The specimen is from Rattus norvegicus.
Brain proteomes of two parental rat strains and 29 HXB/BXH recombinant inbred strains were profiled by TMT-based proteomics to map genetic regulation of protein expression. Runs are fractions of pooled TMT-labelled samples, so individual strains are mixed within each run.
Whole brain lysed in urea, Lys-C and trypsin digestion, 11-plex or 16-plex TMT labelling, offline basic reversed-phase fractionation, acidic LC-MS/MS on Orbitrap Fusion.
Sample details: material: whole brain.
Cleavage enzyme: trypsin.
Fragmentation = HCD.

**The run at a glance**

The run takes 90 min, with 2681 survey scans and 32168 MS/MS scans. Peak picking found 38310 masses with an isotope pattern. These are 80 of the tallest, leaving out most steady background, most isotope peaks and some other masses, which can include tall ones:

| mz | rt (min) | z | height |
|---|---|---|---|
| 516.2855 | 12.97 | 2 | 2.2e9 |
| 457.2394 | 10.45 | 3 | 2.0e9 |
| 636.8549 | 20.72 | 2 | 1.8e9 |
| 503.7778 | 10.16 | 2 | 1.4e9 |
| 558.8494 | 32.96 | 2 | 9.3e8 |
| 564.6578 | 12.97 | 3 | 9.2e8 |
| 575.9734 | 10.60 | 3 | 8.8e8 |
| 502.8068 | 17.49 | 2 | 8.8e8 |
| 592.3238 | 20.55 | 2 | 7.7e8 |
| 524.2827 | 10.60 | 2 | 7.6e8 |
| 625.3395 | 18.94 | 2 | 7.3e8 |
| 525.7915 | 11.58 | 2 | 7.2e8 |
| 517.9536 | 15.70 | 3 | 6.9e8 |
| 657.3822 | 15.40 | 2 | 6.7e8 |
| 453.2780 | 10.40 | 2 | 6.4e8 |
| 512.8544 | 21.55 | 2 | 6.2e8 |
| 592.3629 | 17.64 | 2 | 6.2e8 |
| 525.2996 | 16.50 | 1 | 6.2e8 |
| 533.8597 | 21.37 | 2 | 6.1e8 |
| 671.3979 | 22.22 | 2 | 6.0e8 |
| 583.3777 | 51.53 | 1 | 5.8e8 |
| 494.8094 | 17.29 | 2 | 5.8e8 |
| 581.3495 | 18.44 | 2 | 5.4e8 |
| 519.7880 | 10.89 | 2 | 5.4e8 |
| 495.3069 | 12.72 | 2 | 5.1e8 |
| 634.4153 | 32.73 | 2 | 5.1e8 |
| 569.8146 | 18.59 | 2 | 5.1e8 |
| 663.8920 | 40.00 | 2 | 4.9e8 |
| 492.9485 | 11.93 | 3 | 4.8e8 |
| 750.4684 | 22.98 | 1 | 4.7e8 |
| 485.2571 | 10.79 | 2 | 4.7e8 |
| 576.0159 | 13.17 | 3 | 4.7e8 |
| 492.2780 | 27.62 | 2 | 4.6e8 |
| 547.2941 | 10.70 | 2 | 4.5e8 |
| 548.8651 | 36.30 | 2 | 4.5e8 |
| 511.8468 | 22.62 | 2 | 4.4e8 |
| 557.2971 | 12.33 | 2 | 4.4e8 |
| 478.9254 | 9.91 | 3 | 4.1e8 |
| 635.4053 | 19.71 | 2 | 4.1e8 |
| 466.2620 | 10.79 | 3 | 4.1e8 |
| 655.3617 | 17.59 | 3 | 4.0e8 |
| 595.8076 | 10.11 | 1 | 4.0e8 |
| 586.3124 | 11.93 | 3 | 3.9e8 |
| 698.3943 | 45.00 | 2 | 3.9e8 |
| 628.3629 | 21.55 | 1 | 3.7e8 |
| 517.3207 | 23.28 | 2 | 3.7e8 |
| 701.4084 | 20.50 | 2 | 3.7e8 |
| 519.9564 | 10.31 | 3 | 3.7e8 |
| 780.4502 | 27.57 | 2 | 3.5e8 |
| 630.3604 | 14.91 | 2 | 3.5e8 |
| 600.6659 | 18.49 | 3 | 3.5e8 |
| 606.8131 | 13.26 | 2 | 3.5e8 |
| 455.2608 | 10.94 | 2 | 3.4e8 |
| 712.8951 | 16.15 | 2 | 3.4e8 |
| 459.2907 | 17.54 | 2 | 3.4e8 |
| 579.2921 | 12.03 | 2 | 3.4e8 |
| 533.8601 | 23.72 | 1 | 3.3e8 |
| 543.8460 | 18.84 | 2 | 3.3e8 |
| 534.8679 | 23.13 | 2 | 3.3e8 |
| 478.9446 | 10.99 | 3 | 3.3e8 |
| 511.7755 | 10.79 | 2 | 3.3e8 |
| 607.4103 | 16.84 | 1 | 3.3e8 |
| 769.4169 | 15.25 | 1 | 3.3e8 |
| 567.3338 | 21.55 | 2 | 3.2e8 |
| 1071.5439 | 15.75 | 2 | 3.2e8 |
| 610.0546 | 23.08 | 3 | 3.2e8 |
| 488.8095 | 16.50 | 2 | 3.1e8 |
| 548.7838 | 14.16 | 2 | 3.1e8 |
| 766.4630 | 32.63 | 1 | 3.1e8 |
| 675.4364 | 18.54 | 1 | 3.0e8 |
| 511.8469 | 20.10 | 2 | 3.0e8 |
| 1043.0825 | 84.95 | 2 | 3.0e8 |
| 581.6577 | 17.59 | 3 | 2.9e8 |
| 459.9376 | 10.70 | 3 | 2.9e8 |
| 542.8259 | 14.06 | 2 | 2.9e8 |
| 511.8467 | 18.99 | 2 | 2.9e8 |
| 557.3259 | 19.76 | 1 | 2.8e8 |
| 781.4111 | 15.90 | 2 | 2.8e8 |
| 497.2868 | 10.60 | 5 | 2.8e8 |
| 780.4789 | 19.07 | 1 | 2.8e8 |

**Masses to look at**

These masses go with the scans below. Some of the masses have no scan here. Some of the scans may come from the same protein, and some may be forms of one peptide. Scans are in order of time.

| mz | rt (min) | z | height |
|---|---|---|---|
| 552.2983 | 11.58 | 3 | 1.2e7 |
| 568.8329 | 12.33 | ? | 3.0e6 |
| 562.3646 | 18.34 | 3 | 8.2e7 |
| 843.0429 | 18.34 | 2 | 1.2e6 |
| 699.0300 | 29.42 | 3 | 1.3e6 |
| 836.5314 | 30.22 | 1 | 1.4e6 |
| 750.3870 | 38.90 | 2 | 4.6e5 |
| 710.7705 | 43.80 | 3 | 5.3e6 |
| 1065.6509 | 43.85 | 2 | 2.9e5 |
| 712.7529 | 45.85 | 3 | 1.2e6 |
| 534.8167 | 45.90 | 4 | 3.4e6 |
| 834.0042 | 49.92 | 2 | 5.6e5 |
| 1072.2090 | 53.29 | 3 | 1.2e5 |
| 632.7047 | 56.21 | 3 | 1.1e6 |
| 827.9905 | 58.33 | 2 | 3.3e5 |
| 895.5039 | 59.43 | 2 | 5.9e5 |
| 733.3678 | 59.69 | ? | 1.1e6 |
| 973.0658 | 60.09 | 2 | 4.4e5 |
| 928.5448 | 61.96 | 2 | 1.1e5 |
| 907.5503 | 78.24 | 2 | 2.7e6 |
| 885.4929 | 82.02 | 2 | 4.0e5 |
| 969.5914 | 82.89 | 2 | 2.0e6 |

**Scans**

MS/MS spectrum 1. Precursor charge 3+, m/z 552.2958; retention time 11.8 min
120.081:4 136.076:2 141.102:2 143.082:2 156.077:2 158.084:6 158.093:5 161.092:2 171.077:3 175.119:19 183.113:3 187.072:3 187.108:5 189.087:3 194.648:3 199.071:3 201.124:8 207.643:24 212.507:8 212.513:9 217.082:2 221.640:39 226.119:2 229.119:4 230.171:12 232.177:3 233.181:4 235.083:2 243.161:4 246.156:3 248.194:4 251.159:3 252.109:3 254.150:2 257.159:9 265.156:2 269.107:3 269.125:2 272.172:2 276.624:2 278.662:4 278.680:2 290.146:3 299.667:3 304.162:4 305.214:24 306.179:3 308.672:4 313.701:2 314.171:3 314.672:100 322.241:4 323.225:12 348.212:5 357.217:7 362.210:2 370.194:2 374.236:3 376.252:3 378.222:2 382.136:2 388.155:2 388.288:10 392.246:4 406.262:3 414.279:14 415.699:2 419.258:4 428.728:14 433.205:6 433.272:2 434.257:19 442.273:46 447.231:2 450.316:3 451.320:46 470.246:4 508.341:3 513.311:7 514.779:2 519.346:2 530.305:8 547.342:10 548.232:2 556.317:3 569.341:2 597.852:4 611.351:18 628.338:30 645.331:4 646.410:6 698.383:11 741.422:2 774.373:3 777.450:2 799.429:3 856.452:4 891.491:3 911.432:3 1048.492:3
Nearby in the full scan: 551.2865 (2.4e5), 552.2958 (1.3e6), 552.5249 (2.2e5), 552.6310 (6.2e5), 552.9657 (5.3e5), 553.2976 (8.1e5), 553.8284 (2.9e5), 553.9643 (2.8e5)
Peak labels: 451.320 (y1 +K[+304.2071]), 611.351 (y2 +C[+57.0215]), 306.179 (y2^2), 698.383 (y3 +S), 799.429 (y4 +T), 442.273 (b1 +[+304.2071]-H), 221.640 (b1^2), 513.311 (b2 +A), 257.159 (b2^2), 628.338 (b3 +D), 314.672 (b3^2), 741.422 (b4 +I), 856.452 (b5 +D), 428.728 (b5^2), 362.210 (b4-H2O^2), 470.246 (b6-H2O^2), 414.279 (a1), 161.092 (int(TS-CO)), 171.077 (int(TS-H2O)), 187.072 (int(AD)), 189.087 (int(TS)), 199.071 (int(DT-H2O)), 201.124 (int(DI-CO)), 217.082 (int(DT)), 229.119 (int(DI)), 305.214 (whole tag)
Matches:
  [+304.2071]-HADIDTSC[+57.0215]K[+304.2071]: near certain
Protein: Nuclear receptor coactivator (Ncoa1, A0A8I6GLM3)

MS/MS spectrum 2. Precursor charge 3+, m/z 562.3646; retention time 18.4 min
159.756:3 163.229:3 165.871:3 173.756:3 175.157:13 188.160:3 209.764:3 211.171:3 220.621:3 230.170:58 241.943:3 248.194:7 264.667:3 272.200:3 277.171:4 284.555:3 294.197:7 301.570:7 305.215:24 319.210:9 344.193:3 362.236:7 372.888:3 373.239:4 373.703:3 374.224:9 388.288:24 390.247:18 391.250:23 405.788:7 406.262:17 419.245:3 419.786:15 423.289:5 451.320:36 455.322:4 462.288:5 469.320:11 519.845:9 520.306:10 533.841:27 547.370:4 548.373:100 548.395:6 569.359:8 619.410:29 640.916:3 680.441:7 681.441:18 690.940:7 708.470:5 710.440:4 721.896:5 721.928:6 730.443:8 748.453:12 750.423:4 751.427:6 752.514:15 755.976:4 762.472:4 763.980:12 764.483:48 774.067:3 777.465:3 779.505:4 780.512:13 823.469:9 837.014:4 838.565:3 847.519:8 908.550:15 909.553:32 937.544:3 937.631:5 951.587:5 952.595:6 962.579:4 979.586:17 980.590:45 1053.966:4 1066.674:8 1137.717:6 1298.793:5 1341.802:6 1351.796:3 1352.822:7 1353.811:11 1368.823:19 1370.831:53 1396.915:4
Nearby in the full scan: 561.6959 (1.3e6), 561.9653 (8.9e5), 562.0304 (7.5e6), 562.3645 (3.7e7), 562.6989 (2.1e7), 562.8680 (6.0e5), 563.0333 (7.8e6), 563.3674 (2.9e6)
Peak labels: 451.320 (y1 +K[+304.2071]), 548.373 (y2 +P), 619.410 (y3 +A), 748.453 (y4 +E), 847.519 (y5 +V), 406.262 (b1 +[+304.2071]-T), 838.565 (b2 +K[+304.2071]), 419.786 (b2^2), 937.631 (b3 +V), 469.320 (b3^2), 1066.674 (b4 +E), 533.841 (b4^2), 1137.717 (b5 +A), 569.359 (b5^2), 730.443 (y4-H2O), 305.215 (whole tag)
Matches:
  [+304.2071]-TK[+304.2071]VEAPK[+304.2071]: near certain
Protein: Neurofilament medium polypeptide (Nefm, P12839)

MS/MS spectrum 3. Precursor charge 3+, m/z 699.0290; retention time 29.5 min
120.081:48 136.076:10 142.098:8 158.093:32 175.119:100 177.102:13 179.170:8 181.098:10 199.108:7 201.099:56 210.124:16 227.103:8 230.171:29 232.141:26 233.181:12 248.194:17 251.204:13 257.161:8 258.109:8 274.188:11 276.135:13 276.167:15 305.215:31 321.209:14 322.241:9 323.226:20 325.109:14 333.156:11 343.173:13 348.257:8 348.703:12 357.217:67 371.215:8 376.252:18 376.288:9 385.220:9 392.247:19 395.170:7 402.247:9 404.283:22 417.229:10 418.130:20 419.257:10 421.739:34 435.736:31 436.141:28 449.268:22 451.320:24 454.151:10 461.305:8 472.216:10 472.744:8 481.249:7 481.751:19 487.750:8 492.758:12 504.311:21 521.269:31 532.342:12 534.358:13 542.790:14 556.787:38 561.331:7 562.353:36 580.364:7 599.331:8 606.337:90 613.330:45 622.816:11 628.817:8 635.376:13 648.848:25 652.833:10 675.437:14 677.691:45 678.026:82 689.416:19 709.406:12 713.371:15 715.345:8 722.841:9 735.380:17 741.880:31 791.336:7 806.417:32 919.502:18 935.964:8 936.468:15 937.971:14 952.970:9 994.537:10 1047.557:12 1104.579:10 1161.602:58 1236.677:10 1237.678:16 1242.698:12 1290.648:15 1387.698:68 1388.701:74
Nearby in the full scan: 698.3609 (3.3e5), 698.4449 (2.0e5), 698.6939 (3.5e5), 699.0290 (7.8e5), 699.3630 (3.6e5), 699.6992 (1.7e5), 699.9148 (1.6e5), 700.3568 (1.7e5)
Peak labels: 175.119 (y1 +R), 274.188 (y2 +V), 402.247 (y3 +Q), 606.337 (y5 +GF), 735.380 (y6 +E), 806.417 (y7 +A), 919.502 (y8 +L), 1047.557 (y10 +GA), 1104.579 (y11 +G), 1161.602 (y12 +G), 1290.648 (y13 +E), 1387.698 (y14 +P), 376.252 (b1 +[+304.2071]-A), 504.311 (b2 +Q), 561.331 (b3 +G), 158.093 (y1-NH3), 257.161 (y2-NH3), 385.220 (y3-NH3), 348.257 (a1), 677.691 (parent-CH4SO^3), 258.109 (int(AEG)), 333.156 (int(GFQ)), 120.081 (immonium F), 305.215 (whole tag), 678.026 (parent-CH4SO^3 13C), 1388.701 (y14 13C)
Matches:
  [+304.2071]-AQGM[+15.9949]PEGGGALAEGFQVR: very likely
Protein: Mitofusin-2 (Mfn2, Q8R500)

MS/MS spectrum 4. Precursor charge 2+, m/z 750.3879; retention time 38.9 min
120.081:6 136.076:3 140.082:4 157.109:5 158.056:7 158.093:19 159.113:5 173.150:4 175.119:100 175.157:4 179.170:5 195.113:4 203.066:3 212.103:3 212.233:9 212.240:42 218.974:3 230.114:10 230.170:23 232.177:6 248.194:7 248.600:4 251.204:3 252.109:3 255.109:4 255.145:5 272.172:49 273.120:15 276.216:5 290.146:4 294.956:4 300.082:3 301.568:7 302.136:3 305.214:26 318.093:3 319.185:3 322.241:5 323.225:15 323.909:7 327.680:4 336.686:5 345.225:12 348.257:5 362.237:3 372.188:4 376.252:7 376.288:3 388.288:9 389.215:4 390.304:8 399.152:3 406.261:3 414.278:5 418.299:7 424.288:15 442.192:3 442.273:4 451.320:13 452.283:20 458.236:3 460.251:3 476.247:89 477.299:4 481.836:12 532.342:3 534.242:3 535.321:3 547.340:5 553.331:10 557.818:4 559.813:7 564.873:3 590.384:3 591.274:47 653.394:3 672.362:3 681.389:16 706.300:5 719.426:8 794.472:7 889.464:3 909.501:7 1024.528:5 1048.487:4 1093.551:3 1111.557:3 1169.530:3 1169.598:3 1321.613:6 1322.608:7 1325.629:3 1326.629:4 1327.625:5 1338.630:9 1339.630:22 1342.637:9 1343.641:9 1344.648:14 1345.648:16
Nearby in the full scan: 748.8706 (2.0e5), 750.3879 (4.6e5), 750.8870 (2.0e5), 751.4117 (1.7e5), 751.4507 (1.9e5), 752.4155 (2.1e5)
Peak labels: 175.119 (y1 +R), 290.146 (y2 +D), 389.215 (y3 +V), 476.247 (y4 +S), 591.274 (y5 +D), 706.300 (y6 +D), 1048.487 (y9 +TQL), 452.283 (b1 +[+304.2071]-F), 553.331 (b2 +T), 681.389 (b3 +Q), 794.472 (b4 +L), 909.501 (b5 +D), 1024.528 (b6 +D), 1111.557 (b7 +S), 157.109 (y1-H2O), 158.093 (y1-NH3), 273.120 (y2-NH3), 372.188 (y3-NH3), 458.236 (y4-H2O), 535.321 (b2-H2O), 1093.551 (b7-H2O), 424.288 (a1), 653.394 (a3), 203.066 (int(DS)), 212.103 (int(TQ-H2O)), 230.114 (int(TQ)), 300.082 (int(DDS-H2O)), 302.136 (int(DSV)), 318.093 (int(DDS)), 120.081 (immonium F), 305.214 (whole tag)
Matches:
  [+304.2071]-FTQLDDSVDR: near certain
Protein: Nitric oxide synthase-interacting protein (Nosip, A0A8I5ZL30)

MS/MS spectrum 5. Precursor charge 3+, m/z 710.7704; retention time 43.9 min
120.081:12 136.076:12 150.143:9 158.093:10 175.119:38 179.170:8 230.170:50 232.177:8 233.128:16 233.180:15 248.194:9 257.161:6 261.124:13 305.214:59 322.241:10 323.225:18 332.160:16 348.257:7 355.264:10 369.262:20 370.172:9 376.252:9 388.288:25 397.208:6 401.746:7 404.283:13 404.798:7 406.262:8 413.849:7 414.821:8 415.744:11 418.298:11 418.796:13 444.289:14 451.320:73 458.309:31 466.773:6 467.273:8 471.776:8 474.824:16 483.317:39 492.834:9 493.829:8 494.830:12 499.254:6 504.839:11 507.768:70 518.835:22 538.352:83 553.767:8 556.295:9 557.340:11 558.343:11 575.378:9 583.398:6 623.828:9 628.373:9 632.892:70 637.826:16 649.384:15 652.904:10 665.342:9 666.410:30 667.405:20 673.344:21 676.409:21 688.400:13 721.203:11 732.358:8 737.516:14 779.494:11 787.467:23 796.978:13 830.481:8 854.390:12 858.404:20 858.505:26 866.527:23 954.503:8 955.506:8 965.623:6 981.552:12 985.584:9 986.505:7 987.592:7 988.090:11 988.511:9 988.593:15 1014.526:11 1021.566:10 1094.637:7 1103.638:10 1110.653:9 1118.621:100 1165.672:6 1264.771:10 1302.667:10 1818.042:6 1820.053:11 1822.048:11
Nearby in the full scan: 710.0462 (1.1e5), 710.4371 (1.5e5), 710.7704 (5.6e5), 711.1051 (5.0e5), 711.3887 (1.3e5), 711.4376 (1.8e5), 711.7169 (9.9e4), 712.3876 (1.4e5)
Peak labels: 451.320 (y1 +K[+304.2071]), 538.352 (y2 +S), 666.410 (y3 +Q), 779.494 (y4 +L), 866.527 (y5 +S), 981.552 (y6 +D), 1094.637 (y7 +L), 1165.672 (y8 +A), 737.516 (b1 +[+304.2071]-K[+304.2071]), 369.262 (b1^2), 418.796 (b2^2 +V), 965.623 (b3 +E), 483.317 (b3^2), 518.835 (b4^2 +A), 575.378 (b5^2 +L), 1264.771 (b6 +D), 632.892 (b6^2), 676.409 (b7^2 +S), 796.978 (b9^2 +LQ), 649.384 (y3-NH3), 667.405 (b7-H2O^2), 305.214 (whole tag)
Matches:
  [+304.2071]-K[+304.2071]VEALDSLQSK[+304.2071]: near certain
Protein: Mitofusin-2 (Mfn2, Q8R500)

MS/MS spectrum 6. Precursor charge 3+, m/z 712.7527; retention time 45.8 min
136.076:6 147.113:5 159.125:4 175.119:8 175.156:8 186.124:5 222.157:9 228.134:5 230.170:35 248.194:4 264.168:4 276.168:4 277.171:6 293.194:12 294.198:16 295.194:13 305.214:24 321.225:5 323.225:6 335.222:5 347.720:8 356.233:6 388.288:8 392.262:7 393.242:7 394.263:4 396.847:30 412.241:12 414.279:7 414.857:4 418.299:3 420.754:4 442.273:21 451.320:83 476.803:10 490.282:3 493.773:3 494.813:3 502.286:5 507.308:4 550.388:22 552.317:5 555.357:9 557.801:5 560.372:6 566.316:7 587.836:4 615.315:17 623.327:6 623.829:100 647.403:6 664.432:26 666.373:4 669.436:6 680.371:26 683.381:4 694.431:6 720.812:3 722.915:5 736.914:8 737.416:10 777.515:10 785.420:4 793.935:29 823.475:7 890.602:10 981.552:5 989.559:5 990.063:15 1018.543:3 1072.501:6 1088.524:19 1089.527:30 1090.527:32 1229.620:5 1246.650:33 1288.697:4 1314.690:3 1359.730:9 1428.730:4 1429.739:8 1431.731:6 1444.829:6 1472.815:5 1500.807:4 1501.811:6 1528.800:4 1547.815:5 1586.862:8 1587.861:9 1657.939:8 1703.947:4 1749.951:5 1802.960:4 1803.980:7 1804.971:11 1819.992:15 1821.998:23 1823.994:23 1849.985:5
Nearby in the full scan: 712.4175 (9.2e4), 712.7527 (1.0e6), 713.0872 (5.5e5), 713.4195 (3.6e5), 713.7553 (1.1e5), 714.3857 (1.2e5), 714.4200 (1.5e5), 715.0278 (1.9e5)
Peak labels: 451.320 (y1 +K[+304.2071]), 550.388 (y2 +V), 664.432 (y3 +N), 777.515 (y4 +L), 890.602 (y5 +L), 442.273 (b1 +[+304.2071]-H), 555.357 (b2 +L), 356.233 (b3^2 +R), 420.754 (b4^2 +E), 502.286 (b5^2 +Y), 566.316 (b6^2 +Q), 1246.650 (b7 +D), 623.829 (b7^2), 1359.730 (b8 +L), 680.371 (b8^2), 1472.815 (b9 +L), 736.914 (b9^2), 1586.862 (b10 +N), 793.935 (b10^2), 647.403 (y3-NH3), 694.431 (b3-NH3), 347.720 (b3-NH3^2), 823.475 (b4-NH3), 412.241 (b4-NH3^2), 493.773 (b5-NH3^2), 557.801 (b6-NH3^2), 1229.620 (b7-NH3), 615.315 (b7-NH3^2), 785.420 (b10-NH3^2), 414.279 (a1), 1444.829 (a9), 228.134 (int(LN)), 136.076 (immonium Y), 305.214 (whole tag), 737.416 (b9^2 13C), 1587.861 (b10 13C)
Matches:
  [+304.2071]-HLREYQDLLNVK[+304.2071]: near certain
Protein: Neurofilament medium polypeptide (Nefm, P12839) (or a close relative)

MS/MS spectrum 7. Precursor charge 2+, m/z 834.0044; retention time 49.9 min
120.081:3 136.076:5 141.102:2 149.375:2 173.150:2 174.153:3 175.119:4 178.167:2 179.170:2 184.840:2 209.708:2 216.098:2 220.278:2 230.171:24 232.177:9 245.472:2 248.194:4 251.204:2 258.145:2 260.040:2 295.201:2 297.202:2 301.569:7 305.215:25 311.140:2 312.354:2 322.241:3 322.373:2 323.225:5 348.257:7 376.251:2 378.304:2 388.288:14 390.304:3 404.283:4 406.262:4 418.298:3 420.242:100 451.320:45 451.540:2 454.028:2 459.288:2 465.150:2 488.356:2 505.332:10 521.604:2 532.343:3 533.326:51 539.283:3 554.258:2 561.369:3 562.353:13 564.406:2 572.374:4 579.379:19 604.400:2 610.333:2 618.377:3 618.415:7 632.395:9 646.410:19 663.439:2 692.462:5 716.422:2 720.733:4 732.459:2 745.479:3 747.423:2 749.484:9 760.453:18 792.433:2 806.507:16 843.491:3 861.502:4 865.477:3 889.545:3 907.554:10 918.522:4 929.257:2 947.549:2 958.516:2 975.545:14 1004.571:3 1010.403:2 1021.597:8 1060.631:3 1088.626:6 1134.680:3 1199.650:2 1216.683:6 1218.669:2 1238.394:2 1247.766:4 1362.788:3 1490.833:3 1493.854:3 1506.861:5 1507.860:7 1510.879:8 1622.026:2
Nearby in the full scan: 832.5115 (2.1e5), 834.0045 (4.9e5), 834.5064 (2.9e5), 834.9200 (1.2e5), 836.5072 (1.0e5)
Peak labels: 451.320 (y1 +K[+304.2071]), 579.379 (y2 +Q), 692.462 (y3 +L), 749.484 (y4 +G), 806.507 (y5 +G), 907.554 (y6 +T), 1021.597 (y7 +N), 1134.680 (y8 +L), 1247.766 (y9 +L), 420.242 (b1 +[+304.2071]-D), 533.326 (b2 +L), 646.410 (b3 +L), 760.453 (b4 +N), 861.502 (b5 +T), 918.522 (b6 +G), 975.545 (b7 +G), 1088.626 (b8 +L), 1216.683 (b9 +Q), 561.369 (y2-H2O), 562.353 (y2-NH3), 732.459 (y4-NH3), 889.545 (y6-H2O), 1004.571 (y7-NH3), 843.491 (b5-H2O), 958.516 (b7-NH3), 1199.650 (b9-NH3), 505.332 (a2), 618.415 (a3), 947.549 (a7), 1060.631 (a8), 216.098 (int(NT)), 305.215 (whole tag)
Matches:
  [+304.2071]-DLLNTGGLQK[+304.2071]: near certain
Protein: Plakophilin-2 (Pkp2, F1M7L9)

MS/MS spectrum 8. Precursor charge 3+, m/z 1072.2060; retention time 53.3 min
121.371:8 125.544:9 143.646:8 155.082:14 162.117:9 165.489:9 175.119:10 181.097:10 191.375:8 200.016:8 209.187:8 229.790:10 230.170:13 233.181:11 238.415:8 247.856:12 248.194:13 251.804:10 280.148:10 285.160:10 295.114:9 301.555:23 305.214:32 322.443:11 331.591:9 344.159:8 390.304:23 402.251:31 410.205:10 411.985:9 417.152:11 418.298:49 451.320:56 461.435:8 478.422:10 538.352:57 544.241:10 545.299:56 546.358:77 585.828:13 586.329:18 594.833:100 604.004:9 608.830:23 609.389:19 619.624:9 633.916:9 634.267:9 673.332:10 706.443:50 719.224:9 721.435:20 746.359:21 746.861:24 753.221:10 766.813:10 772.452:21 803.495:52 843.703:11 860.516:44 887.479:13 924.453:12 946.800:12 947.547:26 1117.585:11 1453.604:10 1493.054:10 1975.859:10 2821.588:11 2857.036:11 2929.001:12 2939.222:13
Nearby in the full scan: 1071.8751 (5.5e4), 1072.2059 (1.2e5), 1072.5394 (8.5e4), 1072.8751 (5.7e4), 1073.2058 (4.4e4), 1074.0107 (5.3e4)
Peak labels: 451.320 (y1 +K[+304.2071]), 538.352 (y2 +S), 609.389 (y3 +A), 706.443 (y4 +P), 803.495 (y5 +P), 402.251 (y5^2), 860.516 (y6 +G), 947.547 (y7 +S), 418.298 (b1 +[+304.2071]-I), 546.358 (b2 +Q), 772.452 (b4 +PE), 887.479 (b5 +D), 1117.585 (b7-CH4SO), 390.304 (a1), 305.214 (whole tag)
Matches:
  [+304.2071]-IQPEDM[+15.9949]FVC[+57.0215]DINEQDISGPPASK[+304.2071]: near certain
Protein: Methylthioribulose-1-phosphate dehydratase (Apip, D3ZUI1)

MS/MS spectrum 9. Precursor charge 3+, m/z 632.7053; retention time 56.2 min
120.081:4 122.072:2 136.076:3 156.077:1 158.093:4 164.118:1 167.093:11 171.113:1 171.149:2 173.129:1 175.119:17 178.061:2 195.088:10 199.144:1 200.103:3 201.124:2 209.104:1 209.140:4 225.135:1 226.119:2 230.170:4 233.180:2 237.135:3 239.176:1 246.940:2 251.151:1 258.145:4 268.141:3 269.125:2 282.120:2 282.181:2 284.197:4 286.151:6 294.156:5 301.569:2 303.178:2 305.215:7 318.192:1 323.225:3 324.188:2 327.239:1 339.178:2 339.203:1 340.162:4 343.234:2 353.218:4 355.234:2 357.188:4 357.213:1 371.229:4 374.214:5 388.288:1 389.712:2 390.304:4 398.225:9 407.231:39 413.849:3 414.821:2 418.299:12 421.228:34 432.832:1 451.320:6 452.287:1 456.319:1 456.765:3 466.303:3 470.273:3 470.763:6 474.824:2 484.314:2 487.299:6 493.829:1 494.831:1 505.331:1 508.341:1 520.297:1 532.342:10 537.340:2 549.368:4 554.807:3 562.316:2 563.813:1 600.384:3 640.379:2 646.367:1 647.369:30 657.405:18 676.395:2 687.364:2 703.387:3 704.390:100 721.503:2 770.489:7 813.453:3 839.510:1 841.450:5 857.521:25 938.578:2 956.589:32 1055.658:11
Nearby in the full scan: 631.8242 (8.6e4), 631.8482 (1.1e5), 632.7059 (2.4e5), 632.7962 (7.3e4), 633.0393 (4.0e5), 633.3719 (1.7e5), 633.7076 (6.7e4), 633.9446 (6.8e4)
Peak labels: 175.119 (y1 +R), 303.178 (y2 +Q), 374.214 (y3 +A), 487.299 (y4 +L), 600.384 (y5 +L), 657.405 (y6 +G), 770.489 (y7 +L), 857.521 (y8 +S), 956.589 (y9 +V), 1055.658 (y10 +V), 418.299 (b1 +[+304.2071]-L), 532.342 (b2 +N), 647.369 (b3 +D), 704.390 (b4 +G), 841.450 (b5 +H), 421.228 (b5^2), 470.763 (b6^2 +V), 520.297 (b7^2 +V), 563.813 (b8^2 +S), 158.093 (y1-NH3), 286.151 (y2-NH3), 357.188 (y3-NH3), 470.273 (y4-NH3), 640.379 (y6-NH3), 839.510 (y8-H2O), 938.578 (y9-H2O), 687.364 (b4-NH3), 554.807 (b8-H2O^2), 390.304 (a1), 676.395 (a4), 813.453 (a5), 167.093 (int(GH-CO)), 171.113 (int(LG)), 171.149 (int(VV-CO)), 173.129 (int(SL-CO)), 195.088 (int(GH)), 199.144 (int(VV)), 200.103 (int(AQ)), 201.124 (int(SL)), 209.140 (int(HV-CO)), 237.135 (int(HV)), 258.145 (int(SLG)), 284.197 (int(LGL)), 294.156 (int(GHV)), 355.234 (int(GLLA)), 357.213 (int(VSLG)), 371.229 (int(SLGL)), 305.215 (whole tag)
Matches:
  [+304.2071]-LNDGHVVSLGLLAQR: near certain
Protein: Ras-specific guanine nucleotide-releasing factor 1 (Rasgrf1, P28818)

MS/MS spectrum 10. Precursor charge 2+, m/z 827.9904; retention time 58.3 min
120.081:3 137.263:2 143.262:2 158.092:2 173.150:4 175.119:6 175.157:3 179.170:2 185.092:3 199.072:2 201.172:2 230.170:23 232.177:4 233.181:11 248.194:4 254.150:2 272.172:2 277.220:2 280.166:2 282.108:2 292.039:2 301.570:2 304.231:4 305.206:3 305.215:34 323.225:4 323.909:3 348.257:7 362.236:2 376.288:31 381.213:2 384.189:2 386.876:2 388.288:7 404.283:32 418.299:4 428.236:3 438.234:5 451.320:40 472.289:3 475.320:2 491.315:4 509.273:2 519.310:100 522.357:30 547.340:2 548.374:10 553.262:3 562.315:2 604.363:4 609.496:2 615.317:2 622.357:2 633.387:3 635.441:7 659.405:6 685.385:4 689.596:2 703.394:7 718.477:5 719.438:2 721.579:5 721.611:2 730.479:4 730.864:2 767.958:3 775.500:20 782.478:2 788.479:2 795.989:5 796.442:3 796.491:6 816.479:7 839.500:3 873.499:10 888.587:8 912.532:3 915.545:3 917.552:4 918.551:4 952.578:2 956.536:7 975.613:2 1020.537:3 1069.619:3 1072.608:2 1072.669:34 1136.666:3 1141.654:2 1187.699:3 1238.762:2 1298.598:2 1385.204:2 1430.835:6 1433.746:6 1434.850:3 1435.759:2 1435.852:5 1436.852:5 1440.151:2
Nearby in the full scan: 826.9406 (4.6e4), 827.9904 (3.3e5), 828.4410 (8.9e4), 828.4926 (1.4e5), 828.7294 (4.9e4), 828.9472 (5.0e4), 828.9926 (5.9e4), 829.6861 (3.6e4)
Peak labels: 451.320 (y1 +K[+304.2071]), 522.357 (y2 +A), 635.441 (y3 +I), 782.478 (y4 +M[+15.9949]), 839.500 (y5 +G), 952.578 (y6 +L), 1136.666 (y8 +PS), 404.283 (b1 +[+304.2071]-V), 519.310 (b2 +D), 703.394 (b4 +PS), 816.479 (b5 +L), 873.499 (b6 +G), 1020.537 (b7 +M[+15.9949]), 718.477 (y4-CH4SO), 775.500 (y5-CH4SO), 888.587 (y6-CH4SO), 975.613 (y7-CH4SO), 1072.669 (y8-CH4SO), 1187.699 (y9-CH4SO), 685.385 (b4-H2O), 956.536 (b7-CH4SO), 1069.619 (b8-CH4SO), 376.288 (a1), 491.315 (a2), 788.479 (a5), 795.989 (parent-CH4SO^2), 185.092 (int(PS)), 615.317 (int(PSLGM[+15.9949]I)), 305.215 (whole tag), 796.491 (parent-CH4SO^2 13C)
Matches:
  [+304.2071]-VDPSLGM[+15.9949]IAK[+304.2071]: near certain
Protein: Carnitine O-palmitoyltransferase 1, liver isoform (Cpt1a, P32198)

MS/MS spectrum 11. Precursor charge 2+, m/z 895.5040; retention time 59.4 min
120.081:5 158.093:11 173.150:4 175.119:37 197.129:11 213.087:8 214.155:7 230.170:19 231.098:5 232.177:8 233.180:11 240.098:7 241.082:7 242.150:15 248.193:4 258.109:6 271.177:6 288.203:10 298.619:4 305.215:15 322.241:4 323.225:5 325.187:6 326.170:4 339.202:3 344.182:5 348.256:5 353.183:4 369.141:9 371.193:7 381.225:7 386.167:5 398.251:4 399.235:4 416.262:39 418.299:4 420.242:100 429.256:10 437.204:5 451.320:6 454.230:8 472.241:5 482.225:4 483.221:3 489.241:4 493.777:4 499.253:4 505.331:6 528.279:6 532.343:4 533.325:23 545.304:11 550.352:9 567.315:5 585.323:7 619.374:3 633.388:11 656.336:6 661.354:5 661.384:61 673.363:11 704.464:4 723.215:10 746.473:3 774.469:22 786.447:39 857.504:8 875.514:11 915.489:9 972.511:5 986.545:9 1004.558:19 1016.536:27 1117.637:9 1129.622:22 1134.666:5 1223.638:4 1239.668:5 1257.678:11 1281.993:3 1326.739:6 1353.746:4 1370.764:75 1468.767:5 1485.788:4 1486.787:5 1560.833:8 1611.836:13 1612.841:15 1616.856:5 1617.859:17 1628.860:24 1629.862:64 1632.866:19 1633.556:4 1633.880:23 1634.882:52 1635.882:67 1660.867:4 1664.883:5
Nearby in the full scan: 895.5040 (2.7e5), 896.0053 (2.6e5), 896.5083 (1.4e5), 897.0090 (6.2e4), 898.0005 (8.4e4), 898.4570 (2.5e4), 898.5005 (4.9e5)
Peak labels: 175.119 (y1 +R), 288.203 (y2 +L), 416.262 (y3 +Q), 545.304 (y4 +E), 673.363 (y5 +Q), 786.447 (y6 +I), 915.489 (y7 +E), 1016.536 (y8 +T), 1129.622 (y9 +I), 1257.678 (y10 +Q), 1370.764 (y11 +L), 420.242 (b1 +[+304.2071]-D), 533.325 (b2 +L), 661.384 (b3 +Q), 774.469 (b4 +I), 875.514 (b5 +T), 1004.558 (b6 +E), 1117.637 (b7 +I), 158.093 (y1-NH3), 271.177 (y2-NH3), 398.251 (y3-H2O), 399.235 (y3-NH3), 528.279 (y4-NH3), 656.336 (y5-NH3), 1239.668 (y10-H2O), 1353.746 (y11-NH3), 857.504 (b5-H2O), 986.545 (b6-H2O), 1485.788 (b10-NH3), 505.331 (a2), 633.388 (a3), 746.473 (a4), 213.087 (int(TE-H2O)), 214.155 (int(LQ-CO)), 231.098 (int(TE)), 240.098 (int(QE-H2O)), 242.150 (int(LQ)), 258.109 (int(QE)), 326.170 (int(ITE-H2O)), 344.182 (int(ITE)), 353.183 (int(EIQ-H2O)), 371.193 (int(EIQ)), 386.167 (int(QEQ)), 472.241 (int(QITE)), 499.253 (int(IQEQ)), 305.215 (whole tag), 1486.787 (b10-NH3 13C)
Matches:
  [+304.2071]-DLQITEIQEQLR: near certain
Protein: BRCA1-associated protein (Brap, A6J1D1)

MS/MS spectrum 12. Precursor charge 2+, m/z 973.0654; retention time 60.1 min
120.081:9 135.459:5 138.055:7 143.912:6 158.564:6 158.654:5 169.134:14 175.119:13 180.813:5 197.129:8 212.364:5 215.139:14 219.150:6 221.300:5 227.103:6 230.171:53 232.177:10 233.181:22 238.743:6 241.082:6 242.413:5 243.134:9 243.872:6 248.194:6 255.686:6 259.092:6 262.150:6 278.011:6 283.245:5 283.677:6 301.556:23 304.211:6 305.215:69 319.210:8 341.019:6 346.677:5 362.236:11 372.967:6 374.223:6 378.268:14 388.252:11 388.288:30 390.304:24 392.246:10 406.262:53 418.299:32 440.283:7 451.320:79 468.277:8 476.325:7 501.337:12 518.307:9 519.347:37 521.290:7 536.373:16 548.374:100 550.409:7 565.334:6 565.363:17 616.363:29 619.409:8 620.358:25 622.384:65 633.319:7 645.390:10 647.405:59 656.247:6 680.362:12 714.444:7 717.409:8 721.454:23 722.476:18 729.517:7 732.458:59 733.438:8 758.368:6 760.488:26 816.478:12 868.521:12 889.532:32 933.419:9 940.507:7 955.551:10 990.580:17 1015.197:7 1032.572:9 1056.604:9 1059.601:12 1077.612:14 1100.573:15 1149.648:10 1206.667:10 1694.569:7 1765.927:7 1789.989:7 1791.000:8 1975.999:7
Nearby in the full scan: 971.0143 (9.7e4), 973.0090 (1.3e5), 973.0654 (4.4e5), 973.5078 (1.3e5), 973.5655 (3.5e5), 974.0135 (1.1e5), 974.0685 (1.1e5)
Peak labels: 451.320 (y1 +K[+304.2071]), 565.363 (y2 +N), 622.384 (y3 +G), 721.454 (y4 +V), 868.521 (y5 +F), 955.551 (y6 +S), 1056.604 (y7 +T), 406.262 (b1 +[+304.2071]-T), 519.347 (b2 +L), 647.405 (b3 +Q), 760.488 (b4 +L), 889.532 (b5 +E), 990.580 (b6 +T), 1077.612 (b7 +S), 501.337 (b2-H2O), 1059.601 (b7-H2O), 1206.667 (b8-H2O), 378.268 (a1), 619.409 (a3), 120.081 (immonium F), 305.215 (whole tag)
Matches:
  [+304.2071]-TLQLETSFVGNK[+304.2071]: near certain
Protein: RPTOR independent companion of MTOR, complex 2 (Rictor, A0A8I5ZNG4)

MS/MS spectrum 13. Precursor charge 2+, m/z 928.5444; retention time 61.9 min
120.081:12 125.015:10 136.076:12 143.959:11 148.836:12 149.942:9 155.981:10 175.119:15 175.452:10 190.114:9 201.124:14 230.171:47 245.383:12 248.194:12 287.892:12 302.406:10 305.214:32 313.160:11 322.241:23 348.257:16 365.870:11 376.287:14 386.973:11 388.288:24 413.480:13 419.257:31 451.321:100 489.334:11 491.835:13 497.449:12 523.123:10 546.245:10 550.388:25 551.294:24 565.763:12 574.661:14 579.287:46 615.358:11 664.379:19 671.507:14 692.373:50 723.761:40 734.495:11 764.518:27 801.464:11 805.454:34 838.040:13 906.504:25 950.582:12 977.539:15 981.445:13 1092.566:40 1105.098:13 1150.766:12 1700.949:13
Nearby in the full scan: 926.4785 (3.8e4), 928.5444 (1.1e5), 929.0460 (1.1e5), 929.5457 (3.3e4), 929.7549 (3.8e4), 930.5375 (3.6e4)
Peak labels: 451.321 (y1 +K[+304.2071]), 550.388 (y2 +V), 764.518 (y4 +LT), 950.582 (y6 +AD), 419.257 (b1 +[+304.2071]-N), 579.287 (b2 +C[+57.0215]), 692.373 (b3 +L), 805.454 (b4 +L), 906.504 (b5 +T), 977.539 (b6 +A), 1092.566 (b7 +D), 551.294 (a2), 664.379 (a3), 201.124 (int(TV)), 305.214 (whole tag)
Matches:
  [+304.2071]-NC[+57.0215]LLTADLTVK[+304.2071]: near certain
Protein: Apoptosis-associated tyrosine kinase (Aatk, A0ABK0M0C0)

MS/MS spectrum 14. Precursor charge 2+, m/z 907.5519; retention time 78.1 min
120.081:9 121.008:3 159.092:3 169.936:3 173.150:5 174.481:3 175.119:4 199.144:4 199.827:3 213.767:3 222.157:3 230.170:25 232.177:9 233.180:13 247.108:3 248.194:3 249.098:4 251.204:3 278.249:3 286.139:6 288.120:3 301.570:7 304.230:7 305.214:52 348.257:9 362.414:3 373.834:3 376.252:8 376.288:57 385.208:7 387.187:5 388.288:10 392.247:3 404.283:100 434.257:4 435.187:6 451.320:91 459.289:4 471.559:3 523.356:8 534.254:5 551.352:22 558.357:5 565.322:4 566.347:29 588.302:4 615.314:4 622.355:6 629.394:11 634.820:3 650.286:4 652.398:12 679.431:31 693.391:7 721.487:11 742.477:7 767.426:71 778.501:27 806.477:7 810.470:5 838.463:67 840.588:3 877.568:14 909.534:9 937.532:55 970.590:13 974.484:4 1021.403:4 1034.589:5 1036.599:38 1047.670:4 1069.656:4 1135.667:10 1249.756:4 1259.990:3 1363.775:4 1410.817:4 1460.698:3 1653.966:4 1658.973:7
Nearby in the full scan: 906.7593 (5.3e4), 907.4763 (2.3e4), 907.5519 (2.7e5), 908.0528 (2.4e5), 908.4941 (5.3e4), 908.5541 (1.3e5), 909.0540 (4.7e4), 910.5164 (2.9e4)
Peak labels: 451.320 (y1 +K[+304.2071]), 566.347 (y2 +D), 679.431 (y3 +L), 778.501 (y4 +V), 877.568 (y5 +V), 1047.670 (y7 +AV), 1410.817 (y10 +FTD), 404.283 (b1 +[+304.2071]-V), 551.352 (b2 +F), 652.398 (b3 +T), 767.426 (b4 +D), 838.463 (b5 +A), 937.532 (b6 +V), 1036.599 (b7 +V), 1135.667 (b8 +V), 1363.775 (b10 +LD), 376.288 (a1), 523.356 (a2), 810.470 (a5), 909.534 (a6), 199.144 (int(VV)), 286.139 (int(DAV)), 288.120 (int(TDA)), 385.208 (int(DAVV)), 387.187 (int(TDAV)), 435.187 (int(FTDA)), 120.081 (immonium F), 305.214 (whole tag)
Matches:
  [+304.2071]-VFTDAVVVLDK[+304.2071]: near certain
Protein: Ras-specific guanine nucleotide-releasing factor 1 (Rasgrf1, P28818)

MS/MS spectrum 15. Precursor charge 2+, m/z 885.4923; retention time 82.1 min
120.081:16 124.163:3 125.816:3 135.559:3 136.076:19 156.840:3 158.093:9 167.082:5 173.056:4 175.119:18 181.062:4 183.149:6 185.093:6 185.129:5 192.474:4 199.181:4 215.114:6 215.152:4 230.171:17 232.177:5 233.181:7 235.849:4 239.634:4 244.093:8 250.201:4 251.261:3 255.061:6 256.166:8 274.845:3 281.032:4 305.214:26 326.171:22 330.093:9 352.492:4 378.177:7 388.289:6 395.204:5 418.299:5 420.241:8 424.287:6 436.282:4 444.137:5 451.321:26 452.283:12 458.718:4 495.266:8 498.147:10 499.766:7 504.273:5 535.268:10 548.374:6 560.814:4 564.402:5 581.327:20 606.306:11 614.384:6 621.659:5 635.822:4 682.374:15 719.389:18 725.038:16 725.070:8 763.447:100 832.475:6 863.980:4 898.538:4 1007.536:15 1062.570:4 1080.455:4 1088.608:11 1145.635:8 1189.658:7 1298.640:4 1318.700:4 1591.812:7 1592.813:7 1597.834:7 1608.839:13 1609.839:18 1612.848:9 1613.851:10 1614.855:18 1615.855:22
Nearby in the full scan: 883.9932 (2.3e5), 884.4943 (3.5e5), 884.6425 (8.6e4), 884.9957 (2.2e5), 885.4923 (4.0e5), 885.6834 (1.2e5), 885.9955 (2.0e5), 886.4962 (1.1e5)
Peak labels: 175.119 (y1 +R), 395.204 (y3 +YG), 763.447 (y7), 1088.608 (y10 +PLD), 1189.658 (y11 +T), 1318.700 (y12 +E), 452.283 (b1 +[+304.2071]-F), 581.327 (b2 +E), 682.374 (b3 +T), 1007.536 (b6 +PLD), 158.093 (y1-NH3), 215.114 (y2-NH3), 378.177 (y3-NH3), 424.287 (a1), 256.166 (int(LAA)), 326.171 (int(PLD)), 120.081 (immonium F), 136.076 (immonium Y), 305.214 (whole tag)
Matches:
  [+304.2071]-FETPLDLAALYGR: near certain
Protein: Ankyrin repeat and sterile alpha motif domain containing 1A (Anks1a, A0A8I6AJG9)

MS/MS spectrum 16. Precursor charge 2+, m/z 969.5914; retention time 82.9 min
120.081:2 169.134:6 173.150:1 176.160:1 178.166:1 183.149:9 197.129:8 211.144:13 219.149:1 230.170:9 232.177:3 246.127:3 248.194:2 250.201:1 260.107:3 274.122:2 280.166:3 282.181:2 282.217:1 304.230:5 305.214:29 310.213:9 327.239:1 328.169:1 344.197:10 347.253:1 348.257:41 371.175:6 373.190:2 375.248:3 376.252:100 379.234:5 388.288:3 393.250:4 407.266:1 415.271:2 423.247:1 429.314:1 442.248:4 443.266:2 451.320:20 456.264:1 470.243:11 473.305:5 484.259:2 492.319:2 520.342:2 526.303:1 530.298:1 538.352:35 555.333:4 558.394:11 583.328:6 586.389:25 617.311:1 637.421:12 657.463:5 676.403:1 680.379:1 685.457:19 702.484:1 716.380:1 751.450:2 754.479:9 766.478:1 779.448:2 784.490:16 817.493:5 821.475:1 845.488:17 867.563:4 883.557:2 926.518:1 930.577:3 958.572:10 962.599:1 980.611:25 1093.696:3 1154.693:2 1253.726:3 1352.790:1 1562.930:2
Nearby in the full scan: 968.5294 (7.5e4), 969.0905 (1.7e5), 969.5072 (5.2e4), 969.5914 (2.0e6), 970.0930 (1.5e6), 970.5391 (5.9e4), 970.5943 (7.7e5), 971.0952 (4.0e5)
Peak labels: 451.320 (y1 +K[+304.2071]), 538.352 (y2 +S), 637.421 (y3 +V), 784.490 (y4 +F), 883.557 (y5 +V), 980.611 (y6 +P), 1093.696 (y7 +L), 1253.726 (y8 +C[+57.0215]), 1352.790 (y9 +V), 1562.930 (y11 +PL), 376.252 (b1 +[+304.2071]-A), 473.305 (b2 +P), 586.389 (b3 +L), 685.457 (b4 +V), 845.488 (b5 +C[+57.0215]), 958.572 (b6 +L), 1154.693 (b8 +PV), 520.342 (y2-H2O), 766.478 (y4-H2O), 962.599 (y6-H2O), 348.257 (a1), 558.394 (a3), 657.463 (a4), 817.493 (a5), 930.577 (a6), 169.134 (int(PV-CO)), 183.149 (int(PL-CO)), 197.129 (int(PV)), 211.144 (int(PL)), 246.127 (int(C[+57.0215]L-CO)), 260.107 (int(VC[+57.0215])), 274.122 (int(C[+57.0215]L)), 310.213 (int(PLV)), 344.197 (int(PVF)), 371.175 (int(C[+57.0215]LP)), 373.190 (int(LVC[+57.0215])), 443.266 (int(PVFV)), 470.243 (int(PLVC[+57.0215])), 530.298 (int(PVFVS)), 583.328 (int(PLVC[+57.0215]L)), 680.379 (int(PLVC[+57.0215]LP)), 120.081 (immonium F), 305.214 (whole tag)
Matches:
  [+304.2071]-APLVC[+57.0215]LPVFVSK[+304.2071]: near certain
Protein: Ester hydrolase C11orf54 homolog (Q5U2Q3)

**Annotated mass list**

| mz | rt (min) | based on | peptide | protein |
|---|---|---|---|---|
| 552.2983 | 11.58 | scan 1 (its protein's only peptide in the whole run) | [+304.2071]-HADIDTSC[+57.0215]K[+304.2071] | Ncoa1 (rests on one peptide) |
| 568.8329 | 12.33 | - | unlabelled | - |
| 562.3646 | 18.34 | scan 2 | [+304.2071]-TK[+304.2071]VEAPK[+304.2071] | Nefm |
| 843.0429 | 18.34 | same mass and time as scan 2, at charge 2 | [+304.2071]-TK[+304.2071]VEAPK[+304.2071] | Nefm |
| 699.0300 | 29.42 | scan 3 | [+304.2071]-AQGM[+15.9949]PEGGGALAEGFQVR | Mfn2 |
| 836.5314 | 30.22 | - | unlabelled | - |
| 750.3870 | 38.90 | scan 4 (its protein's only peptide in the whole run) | [+304.2071]-FTQLDDSVDR | Nosip (rests on one peptide) |
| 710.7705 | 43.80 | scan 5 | [+304.2071]-K[+304.2071]VEALDSLQSK[+304.2071] | Mfn2 |
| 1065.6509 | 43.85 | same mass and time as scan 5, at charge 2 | [+304.2071]-K[+304.2071]VEALDSLQSK[+304.2071] | Mfn2 |
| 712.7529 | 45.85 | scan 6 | [+304.2071]-HLREYQDLLNVK[+304.2071] | Nefm (or a close relative) |
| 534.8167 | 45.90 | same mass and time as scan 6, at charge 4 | [+304.2071]-HLREYQDLLNVK[+304.2071] | Nefm (or a close relative) |
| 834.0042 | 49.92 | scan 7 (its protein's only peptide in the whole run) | [+304.2071]-DLLNTGGLQK[+304.2071] | Pkp2 (rests on one peptide) |
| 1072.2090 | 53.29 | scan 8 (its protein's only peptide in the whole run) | [+304.2071]-IQPEDM[+15.9949]FVC[+57.0215]DINEQDISGPPASK[+304.2071] | Apip (rests on one peptide) |
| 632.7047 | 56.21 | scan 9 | [+304.2071]-LNDGHVVSLGLLAQR | Rasgrf1 |
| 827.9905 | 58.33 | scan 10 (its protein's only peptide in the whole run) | [+304.2071]-VDPSLGM[+15.9949]IAK[+304.2071] | Cpt1a (rests on one peptide) |
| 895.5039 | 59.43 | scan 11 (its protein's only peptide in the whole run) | [+304.2071]-DLQITEIQEQLR | Brap (rests on one peptide) |
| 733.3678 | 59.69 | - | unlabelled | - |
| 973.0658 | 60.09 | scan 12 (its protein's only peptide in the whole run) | [+304.2071]-TLQLETSFVGNK[+304.2071] | Rictor (rests on one peptide) |
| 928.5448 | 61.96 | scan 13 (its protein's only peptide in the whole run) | [+304.2071]-NC[+57.0215]LLTADLTVK[+304.2071] | Aatk (rests on one peptide) |
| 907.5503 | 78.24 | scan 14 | [+304.2071]-VFTDAVVVLDK[+304.2071] | Rasgrf1 |
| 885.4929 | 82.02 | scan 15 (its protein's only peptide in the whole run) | [+304.2071]-FETPLDLAALYGR | Anks1a (rests on one peptide) |
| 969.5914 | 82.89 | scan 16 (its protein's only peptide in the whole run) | [+304.2071]-APLVC[+57.0215]LPVFVSK[+304.2071] | Ester hydrolase C11orf54 homolog (Q5U2Q3) (rests on one peptide) |

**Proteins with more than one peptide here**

- Scans 2 and 6: 2 peptides of Neurofilament medium polypeptide (Nefm, P12839). These scans cover residues 379-390 and 439-445 of its 846 residues. 1 of the peptides could also come from a close relative.
- Scans 3 and 5: 2 peptides of Mitofusin-2 (Mfn2, Q8R500). These scans cover residues 317-334 and 720-730 of its 757 residues.
- Scans 9 and 14: 2 peptides of Ras-specific guanine nucleotide-releasing factor 1 (Rasgrf1, P28818). These scans cover residues 7-21 and 665-675 of its 1244 residues.